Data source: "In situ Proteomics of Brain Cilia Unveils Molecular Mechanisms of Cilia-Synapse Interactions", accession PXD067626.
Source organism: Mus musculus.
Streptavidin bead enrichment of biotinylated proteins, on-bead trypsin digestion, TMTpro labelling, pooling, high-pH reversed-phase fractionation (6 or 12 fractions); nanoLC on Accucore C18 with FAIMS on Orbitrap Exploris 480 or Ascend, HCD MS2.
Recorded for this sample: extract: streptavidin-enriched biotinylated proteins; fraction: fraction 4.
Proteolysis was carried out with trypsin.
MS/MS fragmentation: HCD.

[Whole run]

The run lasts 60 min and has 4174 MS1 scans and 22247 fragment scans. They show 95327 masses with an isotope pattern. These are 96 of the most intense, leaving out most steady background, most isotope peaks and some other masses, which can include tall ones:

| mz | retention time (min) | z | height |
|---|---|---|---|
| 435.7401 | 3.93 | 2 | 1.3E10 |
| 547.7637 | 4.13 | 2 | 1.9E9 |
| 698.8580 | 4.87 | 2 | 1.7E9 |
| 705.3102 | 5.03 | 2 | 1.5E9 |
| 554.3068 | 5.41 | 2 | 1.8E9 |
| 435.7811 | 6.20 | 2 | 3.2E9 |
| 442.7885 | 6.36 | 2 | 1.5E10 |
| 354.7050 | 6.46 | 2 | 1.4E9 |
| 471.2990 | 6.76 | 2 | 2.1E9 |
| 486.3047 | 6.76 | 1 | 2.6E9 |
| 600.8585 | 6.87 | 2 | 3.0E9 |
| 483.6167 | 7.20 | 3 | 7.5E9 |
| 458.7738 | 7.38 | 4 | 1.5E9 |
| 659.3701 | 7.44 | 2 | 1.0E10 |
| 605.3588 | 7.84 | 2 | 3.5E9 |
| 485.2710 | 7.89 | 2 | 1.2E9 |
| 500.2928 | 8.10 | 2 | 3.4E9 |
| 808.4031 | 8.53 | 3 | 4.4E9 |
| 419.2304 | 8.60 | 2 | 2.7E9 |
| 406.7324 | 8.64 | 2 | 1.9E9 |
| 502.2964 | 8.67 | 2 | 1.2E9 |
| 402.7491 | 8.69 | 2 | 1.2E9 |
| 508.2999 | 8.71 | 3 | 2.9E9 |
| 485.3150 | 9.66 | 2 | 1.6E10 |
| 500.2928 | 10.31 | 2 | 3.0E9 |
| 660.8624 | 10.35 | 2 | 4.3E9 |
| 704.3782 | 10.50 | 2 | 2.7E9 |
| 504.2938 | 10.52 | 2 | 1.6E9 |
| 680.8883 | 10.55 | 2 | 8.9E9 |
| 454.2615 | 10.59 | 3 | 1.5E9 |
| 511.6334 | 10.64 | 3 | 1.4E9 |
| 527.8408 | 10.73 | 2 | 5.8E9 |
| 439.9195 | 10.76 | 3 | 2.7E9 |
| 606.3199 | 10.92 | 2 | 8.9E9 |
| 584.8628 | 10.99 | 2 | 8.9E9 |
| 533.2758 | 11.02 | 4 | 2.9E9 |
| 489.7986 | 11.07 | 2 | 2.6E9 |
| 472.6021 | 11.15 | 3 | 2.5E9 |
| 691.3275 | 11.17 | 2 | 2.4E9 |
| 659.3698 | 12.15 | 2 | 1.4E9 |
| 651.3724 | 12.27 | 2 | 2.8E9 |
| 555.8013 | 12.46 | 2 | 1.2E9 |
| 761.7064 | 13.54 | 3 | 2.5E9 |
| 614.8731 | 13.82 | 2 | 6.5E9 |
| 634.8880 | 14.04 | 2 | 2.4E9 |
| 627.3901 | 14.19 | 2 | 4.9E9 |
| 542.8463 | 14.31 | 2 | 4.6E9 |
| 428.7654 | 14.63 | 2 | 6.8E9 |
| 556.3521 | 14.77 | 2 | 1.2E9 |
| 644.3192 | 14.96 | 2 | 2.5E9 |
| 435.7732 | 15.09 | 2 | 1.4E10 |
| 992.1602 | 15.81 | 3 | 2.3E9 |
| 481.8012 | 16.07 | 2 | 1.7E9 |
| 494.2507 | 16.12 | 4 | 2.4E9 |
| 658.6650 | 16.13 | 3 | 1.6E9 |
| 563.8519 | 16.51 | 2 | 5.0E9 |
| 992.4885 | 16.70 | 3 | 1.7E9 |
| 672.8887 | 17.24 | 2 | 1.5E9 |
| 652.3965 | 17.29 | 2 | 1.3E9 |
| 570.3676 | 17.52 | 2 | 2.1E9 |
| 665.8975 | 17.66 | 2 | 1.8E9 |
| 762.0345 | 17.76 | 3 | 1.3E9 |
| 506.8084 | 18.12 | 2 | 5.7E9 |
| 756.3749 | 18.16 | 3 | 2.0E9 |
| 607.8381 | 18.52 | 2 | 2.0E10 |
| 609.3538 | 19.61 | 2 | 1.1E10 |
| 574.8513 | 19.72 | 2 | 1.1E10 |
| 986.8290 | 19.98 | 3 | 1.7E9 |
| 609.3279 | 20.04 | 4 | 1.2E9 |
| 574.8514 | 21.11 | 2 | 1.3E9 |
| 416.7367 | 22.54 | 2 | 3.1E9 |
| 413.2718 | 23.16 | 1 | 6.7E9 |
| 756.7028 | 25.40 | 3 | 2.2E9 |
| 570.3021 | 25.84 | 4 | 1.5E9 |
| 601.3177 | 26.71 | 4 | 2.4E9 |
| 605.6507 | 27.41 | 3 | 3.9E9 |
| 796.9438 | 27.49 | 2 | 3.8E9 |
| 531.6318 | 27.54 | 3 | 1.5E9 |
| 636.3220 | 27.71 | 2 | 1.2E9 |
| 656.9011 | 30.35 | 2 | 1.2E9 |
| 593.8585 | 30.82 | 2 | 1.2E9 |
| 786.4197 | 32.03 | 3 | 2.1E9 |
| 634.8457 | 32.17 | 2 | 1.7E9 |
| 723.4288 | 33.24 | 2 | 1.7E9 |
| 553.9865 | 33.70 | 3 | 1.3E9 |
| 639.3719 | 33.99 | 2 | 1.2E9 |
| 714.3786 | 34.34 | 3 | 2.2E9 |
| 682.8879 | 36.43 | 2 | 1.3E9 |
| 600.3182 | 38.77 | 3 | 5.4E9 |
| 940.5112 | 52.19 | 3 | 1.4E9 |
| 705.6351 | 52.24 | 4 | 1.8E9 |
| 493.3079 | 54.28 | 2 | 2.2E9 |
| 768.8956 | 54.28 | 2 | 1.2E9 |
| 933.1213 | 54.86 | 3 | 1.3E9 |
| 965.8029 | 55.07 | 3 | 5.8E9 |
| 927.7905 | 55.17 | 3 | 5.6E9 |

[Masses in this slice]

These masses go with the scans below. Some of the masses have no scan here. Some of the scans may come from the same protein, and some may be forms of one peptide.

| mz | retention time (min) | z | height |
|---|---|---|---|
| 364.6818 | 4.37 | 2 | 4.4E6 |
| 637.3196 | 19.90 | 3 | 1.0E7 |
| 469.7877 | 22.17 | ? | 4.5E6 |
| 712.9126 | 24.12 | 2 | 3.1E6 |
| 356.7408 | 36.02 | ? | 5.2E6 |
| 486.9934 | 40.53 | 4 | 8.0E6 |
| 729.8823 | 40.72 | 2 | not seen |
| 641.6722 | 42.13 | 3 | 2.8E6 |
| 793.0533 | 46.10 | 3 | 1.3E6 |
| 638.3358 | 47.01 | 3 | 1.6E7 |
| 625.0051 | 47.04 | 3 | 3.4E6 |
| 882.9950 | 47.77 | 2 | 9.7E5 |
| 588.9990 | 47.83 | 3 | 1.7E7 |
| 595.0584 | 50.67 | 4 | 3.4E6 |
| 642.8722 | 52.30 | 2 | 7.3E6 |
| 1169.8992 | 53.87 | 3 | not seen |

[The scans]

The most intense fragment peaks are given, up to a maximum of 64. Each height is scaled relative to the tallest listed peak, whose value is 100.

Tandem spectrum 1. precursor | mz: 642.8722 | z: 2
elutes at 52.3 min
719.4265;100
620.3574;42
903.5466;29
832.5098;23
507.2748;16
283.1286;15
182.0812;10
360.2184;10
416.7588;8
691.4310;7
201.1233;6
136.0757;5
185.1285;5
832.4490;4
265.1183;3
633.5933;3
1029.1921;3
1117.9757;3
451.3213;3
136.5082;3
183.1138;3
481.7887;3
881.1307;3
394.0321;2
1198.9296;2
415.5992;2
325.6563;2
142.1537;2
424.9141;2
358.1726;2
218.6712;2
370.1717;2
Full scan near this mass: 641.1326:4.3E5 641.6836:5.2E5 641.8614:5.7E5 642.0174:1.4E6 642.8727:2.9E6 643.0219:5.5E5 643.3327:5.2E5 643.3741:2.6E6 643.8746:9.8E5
Ranked matches:
#1 (tmtpro)-SDIVIAVTY (prob. 99%)
Protein: Methylcrotonoyl-CoA carboxylase subunit alpha, mitochondrial (Mccc1, Q99MR8)
Identified fragments: y1+ (182.0812), y2+ (283.1286), b2+ (507.2748), b3+ (620.3574), b4+ (719.4265), b5+ (832.5098), b6+ (903.5466), y2-H2O+ (265.1183), a4+ (691.4310), int VT-H2O (183.1138), int IA (185.1285), int VT (201.1233), imm(Y) (136.0757)

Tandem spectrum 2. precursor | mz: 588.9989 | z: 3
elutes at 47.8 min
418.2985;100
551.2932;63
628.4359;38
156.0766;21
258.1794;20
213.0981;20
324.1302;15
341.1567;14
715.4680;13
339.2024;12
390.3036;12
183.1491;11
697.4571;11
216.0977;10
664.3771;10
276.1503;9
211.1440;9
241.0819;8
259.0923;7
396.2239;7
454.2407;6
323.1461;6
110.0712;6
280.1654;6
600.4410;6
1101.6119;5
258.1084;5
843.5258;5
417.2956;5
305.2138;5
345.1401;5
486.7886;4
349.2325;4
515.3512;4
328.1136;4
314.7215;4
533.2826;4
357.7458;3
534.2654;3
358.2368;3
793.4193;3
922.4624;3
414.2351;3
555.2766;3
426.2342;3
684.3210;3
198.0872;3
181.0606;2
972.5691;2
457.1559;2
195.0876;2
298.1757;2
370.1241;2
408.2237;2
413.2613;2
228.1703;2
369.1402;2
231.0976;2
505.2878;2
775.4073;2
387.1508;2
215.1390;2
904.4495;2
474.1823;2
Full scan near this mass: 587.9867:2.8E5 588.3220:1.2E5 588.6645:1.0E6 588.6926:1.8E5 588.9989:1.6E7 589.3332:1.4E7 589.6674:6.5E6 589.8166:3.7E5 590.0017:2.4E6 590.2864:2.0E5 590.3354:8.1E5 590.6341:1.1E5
Ranked matches:
#1 (tmtpro)-IPLSQEEIPLQGH (prob. 99%)
Protein: Methylcrotonoyl-CoA carboxylase subunit alpha, mitochondrial (Mccc1, Q99MR8)
Identified fragments: y1+ (156.0766), y2+ (213.0981), y3+ (341.1567), y4+ (454.2407), y5+ (551.2932), y5++ (276.1503), y6+ (664.3771), y7+ (793.4193), y8+ (922.4624), b1+ (418.2985), b2+ (515.3512), b3+ (628.4359), b4+ (715.4680), b5+ (843.5258), b6+ (972.5691), b7+ (1101.6119), y2-H2O+ (195.0876), y3-H2O+ (323.1461), y3-NH3+ (324.1302), y5-NH3+ (534.2654), y7-H2O+ (775.4073), y8-H2O+ (904.4495), b4-H2O+ (697.4571), a1+ (390.3036), a3+ (600.4410), int PL-CO (183.1491), int SQ-H2O (198.0872), int PL (211.1440), int SQ (216.0977), int EE-CO (231.0976), int EE-H2O (241.0819), int QE (258.1084), int EE (259.0923), int PLS-H2O (280.1654), int PLS (298.1757), int PLQ (339.2024), int SQE (345.1401), int QEE-H2O (369.1402), int QEE (387.1508), int PLQG (396.2239), int PLSQ (426.2342), int SQEE (474.1823), int PLSQE (555.2766), int PLSQEE (684.3210), imm(H) (110.0712), intact tag (305.2138)

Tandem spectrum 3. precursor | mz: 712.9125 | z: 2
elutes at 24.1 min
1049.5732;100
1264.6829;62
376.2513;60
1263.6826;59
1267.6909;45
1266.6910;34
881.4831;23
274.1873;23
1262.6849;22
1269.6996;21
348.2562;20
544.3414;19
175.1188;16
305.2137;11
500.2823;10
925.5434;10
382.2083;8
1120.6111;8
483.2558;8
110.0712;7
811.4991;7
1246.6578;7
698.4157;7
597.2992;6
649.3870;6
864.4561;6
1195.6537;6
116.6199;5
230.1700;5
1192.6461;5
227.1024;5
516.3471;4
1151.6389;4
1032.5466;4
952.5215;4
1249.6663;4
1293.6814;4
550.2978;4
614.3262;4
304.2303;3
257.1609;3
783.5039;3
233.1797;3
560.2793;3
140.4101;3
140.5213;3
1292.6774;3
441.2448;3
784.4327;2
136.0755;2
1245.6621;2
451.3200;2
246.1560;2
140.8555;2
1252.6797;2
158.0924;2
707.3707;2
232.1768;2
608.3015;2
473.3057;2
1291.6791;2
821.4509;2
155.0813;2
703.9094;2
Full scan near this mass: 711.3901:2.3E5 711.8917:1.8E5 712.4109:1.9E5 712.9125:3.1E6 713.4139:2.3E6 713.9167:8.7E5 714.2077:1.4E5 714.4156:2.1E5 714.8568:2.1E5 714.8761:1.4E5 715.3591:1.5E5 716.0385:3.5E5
Ranked matches:
#1 (tmtpro)-APAPGINPEVR (prob. 99%)
Protein: Methylcrotonoyl-CoA carboxylase subunit alpha, mitochondrial (Mccc1, Q99MR8)
Identified fragments: y1+ (175.1188), y2+ (274.1873), y4+ (500.2823), y5+ (614.3262), y7+ (784.4327), y8+ (881.4831), y8++ (441.2448), y9+ (952.5215), y10+ (1049.5732), b1+ (376.2513), b2+ (473.3057), b3+ (544.3414), b5+ (698.4157), b6+ (811.4991), b7+ (925.5434), b9+ (1151.6389), y1-NH3+ (158.0924), y2-NH3+ (257.1609), y4-NH3+ (483.2558), y5-NH3+ (597.2992), y8-NH3+ (864.4561), y10-NH3+ (1032.5466), a1+ (348.2562), a3+ (516.3471), a6+ (783.5039), prec-H2O++ (703.9094), int PG (155.0813), int PE (227.1024), int PGIN (382.2083), int PAPGIN (550.2978), int PGINPE (608.3015), intact tag (305.2137)

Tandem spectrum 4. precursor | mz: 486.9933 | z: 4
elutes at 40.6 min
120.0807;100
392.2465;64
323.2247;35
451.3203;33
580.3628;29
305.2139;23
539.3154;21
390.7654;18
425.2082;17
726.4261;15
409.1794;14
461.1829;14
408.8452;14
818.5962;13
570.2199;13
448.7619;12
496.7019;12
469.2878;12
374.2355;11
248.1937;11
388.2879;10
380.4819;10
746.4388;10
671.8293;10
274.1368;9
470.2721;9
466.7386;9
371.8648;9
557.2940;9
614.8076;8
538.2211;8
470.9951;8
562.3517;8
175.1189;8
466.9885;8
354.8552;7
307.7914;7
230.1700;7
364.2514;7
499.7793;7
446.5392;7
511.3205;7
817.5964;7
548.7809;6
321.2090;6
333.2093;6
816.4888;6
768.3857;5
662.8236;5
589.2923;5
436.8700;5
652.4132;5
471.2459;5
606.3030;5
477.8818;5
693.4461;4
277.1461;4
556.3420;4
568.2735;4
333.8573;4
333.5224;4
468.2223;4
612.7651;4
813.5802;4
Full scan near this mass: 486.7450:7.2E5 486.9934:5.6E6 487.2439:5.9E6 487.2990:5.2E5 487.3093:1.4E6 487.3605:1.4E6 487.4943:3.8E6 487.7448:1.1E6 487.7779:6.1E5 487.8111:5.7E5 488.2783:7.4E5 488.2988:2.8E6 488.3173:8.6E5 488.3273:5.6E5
Ranked matches:
#1 (tmtpro)-SFNDDAM(ox)LIEK(tmtpro) and a calcium ion in place of two protons (+37.947 Da), position not fixed by the fragments (prob. 90%)
Protein: Methylcrotonoyl-CoA carboxylase subunit alpha, mitochondrial (Mccc1, Q99MR8)
Identified fragments: y1+ (451.3203), y2+ (580.3628), y3+ (693.4461), y7++ (589.2923), b1+ (392.2465), b2+ (539.3154), b4+ (768.3857), y2-H2O+ (562.3517), y7-CH4SO++ (557.2940), a1+ (364.2514), a2+ (511.3205), prec-CH4SO++++ (470.9951), imm(F) (120.0807), intact tag (305.2139), prec-CH4SO++++ isotope (471.2459)

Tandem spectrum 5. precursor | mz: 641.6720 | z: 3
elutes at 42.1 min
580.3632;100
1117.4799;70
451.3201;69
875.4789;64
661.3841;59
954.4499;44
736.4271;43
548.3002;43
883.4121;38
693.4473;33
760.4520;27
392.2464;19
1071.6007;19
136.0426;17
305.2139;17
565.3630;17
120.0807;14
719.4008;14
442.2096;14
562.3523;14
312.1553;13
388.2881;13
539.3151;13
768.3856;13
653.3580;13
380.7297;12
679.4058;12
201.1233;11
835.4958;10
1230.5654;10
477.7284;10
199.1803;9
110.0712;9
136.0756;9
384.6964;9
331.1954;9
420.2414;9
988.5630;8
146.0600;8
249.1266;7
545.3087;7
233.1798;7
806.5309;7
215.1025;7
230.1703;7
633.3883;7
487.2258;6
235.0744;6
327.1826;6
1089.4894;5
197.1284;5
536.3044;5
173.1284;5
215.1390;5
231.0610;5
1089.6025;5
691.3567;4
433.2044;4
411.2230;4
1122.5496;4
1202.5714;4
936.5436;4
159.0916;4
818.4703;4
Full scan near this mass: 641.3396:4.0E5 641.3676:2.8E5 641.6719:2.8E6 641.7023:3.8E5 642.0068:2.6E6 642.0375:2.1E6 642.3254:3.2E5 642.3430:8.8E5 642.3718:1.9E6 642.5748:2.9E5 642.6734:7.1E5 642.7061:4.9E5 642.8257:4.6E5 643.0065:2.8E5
Against scan 4, this peptide measures about 21.95 Da lighter. The peaks in common include that scan's b1+, b2+, b4+, y1+, y2+ and y3+.
Ranked matches:
#1 (tmtpro)-SFNDDAM(diox)LIEK(tmtpro) (prob. 90%)
Protein: Methylcrotonoyl-CoA carboxylase subunit alpha, mitochondrial (Mccc1, Q99MR8)
Identified fragments: y1+ (451.3201), y2+ (580.3632), y3+ (693.4473), y4+ (806.5309), b1+ (392.2464), b2+ (539.3151), b3+ (653.3580), b4+ (768.3856), b5+ (883.4121), b6+ (954.4499), b7+ (1117.4799), b8+ (1230.5654), y2-H2O+ (562.3523), a7+ (1089.4894), a8+ (1202.5714), int DD (231.0610), int AM(diox) (235.0744), imm(F) (120.0807), intact tag (305.2139)

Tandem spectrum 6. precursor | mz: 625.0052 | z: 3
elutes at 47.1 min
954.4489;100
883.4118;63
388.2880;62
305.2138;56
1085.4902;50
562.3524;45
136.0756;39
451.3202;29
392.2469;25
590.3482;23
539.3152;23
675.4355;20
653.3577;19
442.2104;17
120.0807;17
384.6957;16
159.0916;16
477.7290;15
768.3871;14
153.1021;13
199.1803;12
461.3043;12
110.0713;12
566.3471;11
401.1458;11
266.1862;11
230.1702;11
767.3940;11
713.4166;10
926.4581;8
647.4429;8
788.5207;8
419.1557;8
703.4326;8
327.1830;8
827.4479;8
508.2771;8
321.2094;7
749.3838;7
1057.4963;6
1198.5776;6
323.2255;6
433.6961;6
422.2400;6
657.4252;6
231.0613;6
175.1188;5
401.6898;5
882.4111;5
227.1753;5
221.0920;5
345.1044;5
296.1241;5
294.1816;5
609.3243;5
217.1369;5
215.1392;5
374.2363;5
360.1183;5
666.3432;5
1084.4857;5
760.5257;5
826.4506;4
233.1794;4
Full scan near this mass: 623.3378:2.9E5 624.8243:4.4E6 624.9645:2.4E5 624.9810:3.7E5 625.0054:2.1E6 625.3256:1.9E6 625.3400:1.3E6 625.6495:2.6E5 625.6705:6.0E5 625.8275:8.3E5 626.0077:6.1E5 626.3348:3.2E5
Relative to scan 5, the neutral mass is about 50.00 Da lighter. The peaks in common include scan 5's b1+, b2+, b3+, b4+, b5+, b6+ and y1+.
Ranked matches:
#1 (tmtpro)-SFNDDAMLIE(-h2o)K(tmtpro) (prob. 90%)
Protein: Methylcrotonoyl-CoA carboxylase subunit alpha, mitochondrial (Mccc1, Q99MR8)
Identified fragments: y1+ (451.3202), y2+ (562.3524), y3+ (675.4355), y4+ (788.5207), b1+ (392.2469), b2+ (539.3152), b3+ (653.3577), b4+ (768.3871), b5+ (883.4118), b6+ (954.4489), b7+ (1085.4902), b8+ (1198.5776), y3-H2O+ (657.4252), a6+ (926.4581), a7+ (1057.4963), int LI-CO (199.1803), int LI (227.1753), int DD (231.0613), int NDD (345.1044), imm(F) (120.0807), intact tag (305.2138)

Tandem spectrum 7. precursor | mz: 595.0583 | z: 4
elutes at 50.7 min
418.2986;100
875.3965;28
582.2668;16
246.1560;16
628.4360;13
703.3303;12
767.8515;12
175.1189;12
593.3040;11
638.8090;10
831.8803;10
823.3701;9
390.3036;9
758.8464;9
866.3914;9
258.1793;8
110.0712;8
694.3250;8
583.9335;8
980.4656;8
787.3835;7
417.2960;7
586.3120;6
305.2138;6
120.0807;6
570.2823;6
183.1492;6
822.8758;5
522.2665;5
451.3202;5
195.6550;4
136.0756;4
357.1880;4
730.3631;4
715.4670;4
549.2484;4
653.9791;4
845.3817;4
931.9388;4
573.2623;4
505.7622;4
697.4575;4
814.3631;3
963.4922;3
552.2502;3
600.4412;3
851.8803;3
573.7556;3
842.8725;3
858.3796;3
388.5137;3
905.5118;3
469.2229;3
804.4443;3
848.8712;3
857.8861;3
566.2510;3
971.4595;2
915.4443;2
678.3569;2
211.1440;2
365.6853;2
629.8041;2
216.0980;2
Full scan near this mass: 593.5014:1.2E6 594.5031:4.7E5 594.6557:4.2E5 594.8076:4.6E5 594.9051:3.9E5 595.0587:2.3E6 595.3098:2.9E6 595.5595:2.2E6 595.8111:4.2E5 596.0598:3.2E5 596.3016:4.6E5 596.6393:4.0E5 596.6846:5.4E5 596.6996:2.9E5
Ranked matches: none found

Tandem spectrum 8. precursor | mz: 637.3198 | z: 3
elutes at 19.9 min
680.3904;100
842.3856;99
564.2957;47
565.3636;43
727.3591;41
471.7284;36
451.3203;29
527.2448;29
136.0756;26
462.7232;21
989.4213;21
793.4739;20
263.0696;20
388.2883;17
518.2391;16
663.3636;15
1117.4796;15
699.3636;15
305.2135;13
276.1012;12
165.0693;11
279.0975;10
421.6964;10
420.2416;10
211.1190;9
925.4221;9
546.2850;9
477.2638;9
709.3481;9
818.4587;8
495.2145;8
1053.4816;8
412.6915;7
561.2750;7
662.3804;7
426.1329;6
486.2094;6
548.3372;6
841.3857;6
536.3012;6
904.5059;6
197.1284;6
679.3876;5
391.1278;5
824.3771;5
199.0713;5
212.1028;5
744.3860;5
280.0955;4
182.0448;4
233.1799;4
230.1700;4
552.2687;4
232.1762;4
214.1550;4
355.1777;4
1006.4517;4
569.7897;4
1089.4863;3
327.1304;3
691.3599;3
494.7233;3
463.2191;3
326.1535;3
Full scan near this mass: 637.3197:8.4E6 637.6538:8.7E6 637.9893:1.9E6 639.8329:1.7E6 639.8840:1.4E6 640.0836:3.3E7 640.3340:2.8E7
Ranked matches:
#1 (tmtpro)-DGSYDM(ox)QIDNK(tmtpro) (prob. 99%)
Protein: Methylcrotonoyl-CoA carboxylase subunit alpha, mitochondrial (Mccc1, Q99MR8)
Identified fragments: y1+ (451.3203), y2+ (565.3636), y3+ (680.3904), y4+ (793.4739), b1+ (420.2416), b2+ (477.2638), b3+ (564.2957), b4+ (727.3591), b5+ (842.3856), b6+ (989.4213), b7+ (1117.4796), y2-NH3+ (548.3372), y3-H2O+ (662.3804), y3-NH3+ (663.3636), y5-NH3+ (904.5059), b3-H2O+ (546.2850), b4-H2O+ (709.3481), b5-H2O+ (824.3771), b6-CH4SO+ (925.4221), b7-CH4SO+ (1053.4816), a3+ (536.3012), a4+ (699.3636), a7+ (1089.4863), int DM(ox) (263.0696), int M(ox)Q (276.1012), int YD (279.0975), int DM(ox)Q (391.1278), int YDM(ox) (426.1329), imm(Y) (136.0756), intact tag (305.2135)

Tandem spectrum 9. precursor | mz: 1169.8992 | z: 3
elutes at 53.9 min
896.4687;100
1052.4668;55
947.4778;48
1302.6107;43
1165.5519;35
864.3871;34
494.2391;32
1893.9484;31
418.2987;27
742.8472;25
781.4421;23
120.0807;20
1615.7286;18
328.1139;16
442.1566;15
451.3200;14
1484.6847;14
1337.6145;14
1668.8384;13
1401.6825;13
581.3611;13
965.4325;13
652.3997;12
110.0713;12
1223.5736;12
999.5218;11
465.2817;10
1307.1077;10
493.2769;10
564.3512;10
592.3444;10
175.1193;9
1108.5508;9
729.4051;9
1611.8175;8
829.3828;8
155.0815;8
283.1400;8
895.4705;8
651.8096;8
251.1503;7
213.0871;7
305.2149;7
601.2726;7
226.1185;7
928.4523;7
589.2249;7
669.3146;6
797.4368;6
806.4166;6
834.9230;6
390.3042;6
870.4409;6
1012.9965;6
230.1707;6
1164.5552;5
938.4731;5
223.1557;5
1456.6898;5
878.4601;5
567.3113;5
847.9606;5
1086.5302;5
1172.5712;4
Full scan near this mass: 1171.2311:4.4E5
Ranked matches:
#1 (tmtpro)-IYAEDPDNNFMPGAGPLVHLSTPSADMSTR (prob. 99%)
Protein: Methylcrotonoyl-CoA carboxylase subunit alpha, mitochondrial (Mccc1, Q99MR8)
Identified fragments: y1+ (175.1193), y4+ (494.2391), y8+ (864.3871), y9+ (965.4325), y10+ (1052.4668), y11+ (1165.5519), y12+ (1302.6107), y12++ (651.8096), y13+ (1401.6825), y15+ (1611.8175), y15++ (806.4166), y16+ (1668.8384), y16++ (834.9230), y17++ (870.4409), y19+ (1893.9484), y19++ (947.4778), y20++ (1012.9965), y21++ (1086.5302), b1+ (418.2987), b2+ (581.3611), b3+ (652.3997), b4+ (781.4421), b5+ (896.4687), b7+ (1108.5508), y19-H2O++ (938.4731), b5-H2O+ (878.4601), a1+ (390.3042), int PG (155.0815), int DP (213.0871), int HL-CO (223.1557), int PGA (226.1185), int HL (251.1503), int PGAG (283.1400), int DPD (328.1139), int DPDN (442.1566), int PGAGPL (493.2769), int PSADMS (589.2249), imm(H) (110.0713), imm(F) (120.0807), intact tag (305.2149)

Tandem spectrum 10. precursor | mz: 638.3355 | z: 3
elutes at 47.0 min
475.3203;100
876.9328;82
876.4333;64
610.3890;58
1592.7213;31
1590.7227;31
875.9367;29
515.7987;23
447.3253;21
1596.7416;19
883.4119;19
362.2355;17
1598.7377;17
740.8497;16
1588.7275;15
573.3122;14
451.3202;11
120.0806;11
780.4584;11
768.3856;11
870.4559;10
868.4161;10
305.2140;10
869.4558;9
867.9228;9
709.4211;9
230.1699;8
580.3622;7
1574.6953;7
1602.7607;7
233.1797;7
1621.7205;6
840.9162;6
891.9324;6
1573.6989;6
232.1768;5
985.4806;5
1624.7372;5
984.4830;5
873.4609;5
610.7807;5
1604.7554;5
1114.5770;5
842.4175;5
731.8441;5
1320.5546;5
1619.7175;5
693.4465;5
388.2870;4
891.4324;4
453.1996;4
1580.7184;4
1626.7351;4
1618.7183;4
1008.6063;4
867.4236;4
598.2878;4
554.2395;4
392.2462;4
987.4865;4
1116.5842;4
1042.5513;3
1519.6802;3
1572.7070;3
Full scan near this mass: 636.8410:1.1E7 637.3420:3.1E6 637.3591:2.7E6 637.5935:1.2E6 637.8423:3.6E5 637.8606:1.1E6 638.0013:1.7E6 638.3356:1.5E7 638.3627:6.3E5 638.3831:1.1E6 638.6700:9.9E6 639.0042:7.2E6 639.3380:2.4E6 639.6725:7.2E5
Ranked matches:
#1 (tmtpro)-SFNDDAMLIEK(tmtpro) with a sodium ion in place of a proton (+21.982 Da); the site is not settled (prob. 40%)
#2 other (prob. 60%)
Protein: Methylcrotonoyl-CoA carboxylase subunit alpha, mitochondrial (Mccc1, Q99MR8), if the peptide is right
Identified fragments: y1+ (451.3202), y2+ (580.3622), y3+ (693.4465), y6+ (1008.6063), y7++ (573.3122), b1+ (392.2462), b4+ (768.3856), imm(F) (120.0806), intact tag (305.2140)

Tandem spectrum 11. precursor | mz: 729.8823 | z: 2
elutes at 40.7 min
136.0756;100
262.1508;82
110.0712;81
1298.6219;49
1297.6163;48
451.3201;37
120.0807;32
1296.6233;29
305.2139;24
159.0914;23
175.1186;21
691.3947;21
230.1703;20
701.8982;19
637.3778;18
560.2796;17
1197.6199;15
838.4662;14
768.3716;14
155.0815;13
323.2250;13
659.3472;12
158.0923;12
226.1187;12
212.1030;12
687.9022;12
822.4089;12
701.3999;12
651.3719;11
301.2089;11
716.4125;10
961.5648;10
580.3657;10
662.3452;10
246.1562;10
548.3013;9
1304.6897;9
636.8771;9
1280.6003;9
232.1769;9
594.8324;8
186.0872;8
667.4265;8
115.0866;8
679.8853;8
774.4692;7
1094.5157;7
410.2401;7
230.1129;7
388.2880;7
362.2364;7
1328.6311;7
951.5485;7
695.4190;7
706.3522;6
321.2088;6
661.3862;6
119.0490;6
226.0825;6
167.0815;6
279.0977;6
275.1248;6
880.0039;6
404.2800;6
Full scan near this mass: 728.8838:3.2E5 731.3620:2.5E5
Ranked matches:
#1 (tmtpro)-GTVEFIMDSR (prob. 99%)
Protein: Methylcrotonoyl-CoA carboxylase subunit alpha, mitochondrial (Mccc1, Q99MR8)
Identified fragments: y1+ (175.1186), y2+ (262.1508), y6+ (768.3716), b1+ (362.2364), b4+ (691.3947), b5+ (838.4662), b6+ (951.5485), b8+ (1197.6199), y1-NH3+ (158.0923), imm(F) (120.0807), intact tag (305.2139)

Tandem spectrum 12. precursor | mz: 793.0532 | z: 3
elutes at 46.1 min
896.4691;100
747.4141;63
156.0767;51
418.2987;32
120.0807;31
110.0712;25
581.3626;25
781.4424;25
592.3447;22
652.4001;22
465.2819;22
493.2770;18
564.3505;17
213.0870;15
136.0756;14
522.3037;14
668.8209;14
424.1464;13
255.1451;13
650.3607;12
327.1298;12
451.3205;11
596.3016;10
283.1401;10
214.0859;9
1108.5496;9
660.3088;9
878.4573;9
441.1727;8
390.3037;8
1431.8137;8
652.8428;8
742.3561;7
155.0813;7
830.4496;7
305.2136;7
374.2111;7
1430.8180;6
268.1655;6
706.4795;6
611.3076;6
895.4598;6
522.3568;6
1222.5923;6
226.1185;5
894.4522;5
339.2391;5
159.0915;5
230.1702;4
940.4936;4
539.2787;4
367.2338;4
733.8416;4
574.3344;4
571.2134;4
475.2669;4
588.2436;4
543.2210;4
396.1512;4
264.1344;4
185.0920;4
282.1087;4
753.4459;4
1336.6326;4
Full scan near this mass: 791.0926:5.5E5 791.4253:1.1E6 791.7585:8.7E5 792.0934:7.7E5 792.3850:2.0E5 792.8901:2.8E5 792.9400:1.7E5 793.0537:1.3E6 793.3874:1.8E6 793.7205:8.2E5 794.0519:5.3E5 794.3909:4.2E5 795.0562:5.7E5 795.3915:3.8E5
Compared with scan 9, the neutral mass is about 1130.54 Da lighter. Shared peaks include scan 9's b1+, b2+, b3+, b4+, b5+ and b7+.
Ranked matches:
#1 (tmtpro)-IYAEDPDNNFM(ox)PGAGPLVH (prob. 99%)
Protein: Methylcrotonoyl-CoA carboxylase subunit alpha, mitochondrial (Mccc1, Q99MR8)
Identified fragments: y1+ (156.0767), y2+ (255.1451), y4+ (465.2819), y5+ (522.3037), y7+ (650.3607), y8+ (747.4141), y8++ (374.2111), y9+ (894.4522), b1+ (418.2987), b2+ (581.3626), b3+ (652.4001), b4+ (781.4424), b5+ (896.4691), b7+ (1108.5496), b8+ (1222.5923), b9+ (1336.6326), y9-CH4SO+ (830.4496), b5-H2O+ (878.4573), a1+ (390.3037), a4+ (753.4459), int PG (155.0813), int DP-CO (185.0920), int DP (213.0870), int PGA (226.1185), int GPL (268.1655), int PGAG (283.1401), int PDN (327.1298), int GPLV (367.2338), int PDNN (441.1727), int PGAGPL (493.2770), int PDNNF (588.2436), imm(H) (110.0712), imm(F) (120.0807), imm(Y) (136.0756), intact tag (305.2136), y9+ isotope (895.4598)

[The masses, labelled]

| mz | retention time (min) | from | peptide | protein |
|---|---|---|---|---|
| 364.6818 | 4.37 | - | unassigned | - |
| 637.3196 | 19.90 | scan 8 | (tmtpro)-DGSYDM(ox)QIDNK(tmtpro) | Mccc1 |
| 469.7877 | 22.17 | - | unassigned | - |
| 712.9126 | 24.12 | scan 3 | (tmtpro)-APAPGINPEVR | Mccc1 |
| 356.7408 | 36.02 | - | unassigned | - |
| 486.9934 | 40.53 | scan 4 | (tmtpro)-SFNDDAM(ox)LIEK(tmtpro) and a calcium ion in place of two protons (+37.947 Da), position not fixed by the fragments | Mccc1 |
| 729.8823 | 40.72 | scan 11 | (tmtpro)-GTVEFIMDSR | Mccc1 |
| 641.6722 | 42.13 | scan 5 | (tmtpro)-SFNDDAM(diox)LIEK(tmtpro) | Mccc1 |
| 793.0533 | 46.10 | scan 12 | (tmtpro)-IYAEDPDNNFM(ox)PGAGPLVH | Mccc1 |
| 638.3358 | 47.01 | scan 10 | (tmtpro)-SFNDDAMLIEK(tmtpro) and a sodium ion in place of a proton (+21.982 Da), position not fixed by the fragments (only a guess) | Mccc1, if the peptide is right |
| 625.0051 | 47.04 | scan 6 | (tmtpro)-SFNDDAMLIE(-h2o)K(tmtpro) | Mccc1 |
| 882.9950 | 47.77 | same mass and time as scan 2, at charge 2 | (tmtpro)-IPLSQEEIPLQGH | Mccc1 |
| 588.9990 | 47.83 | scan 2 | (tmtpro)-IPLSQEEIPLQGH | Mccc1 |
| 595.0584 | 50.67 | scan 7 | unassigned | - |
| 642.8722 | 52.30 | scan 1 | (tmtpro)-SDIVIAVTY | Mccc1 |
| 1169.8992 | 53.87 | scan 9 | (tmtpro)-IYAEDPDNNFMPGAGPLVHLSTPSADMSTR | Mccc1 |

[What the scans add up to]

- Scans 1, 2, 3, 4, 5, 6, 8, 9, 11 and 12: 8 peptides of Methylcrotonoyl-CoA carboxylase subunit alpha, mitochondrial (Mccc1, Q99MR8). These scans cover residues 234-244, 285-295, 315-324, 364-376, 382-411, 556-564 and 567-577 of its 717 residues. Scan 10 may belong here too.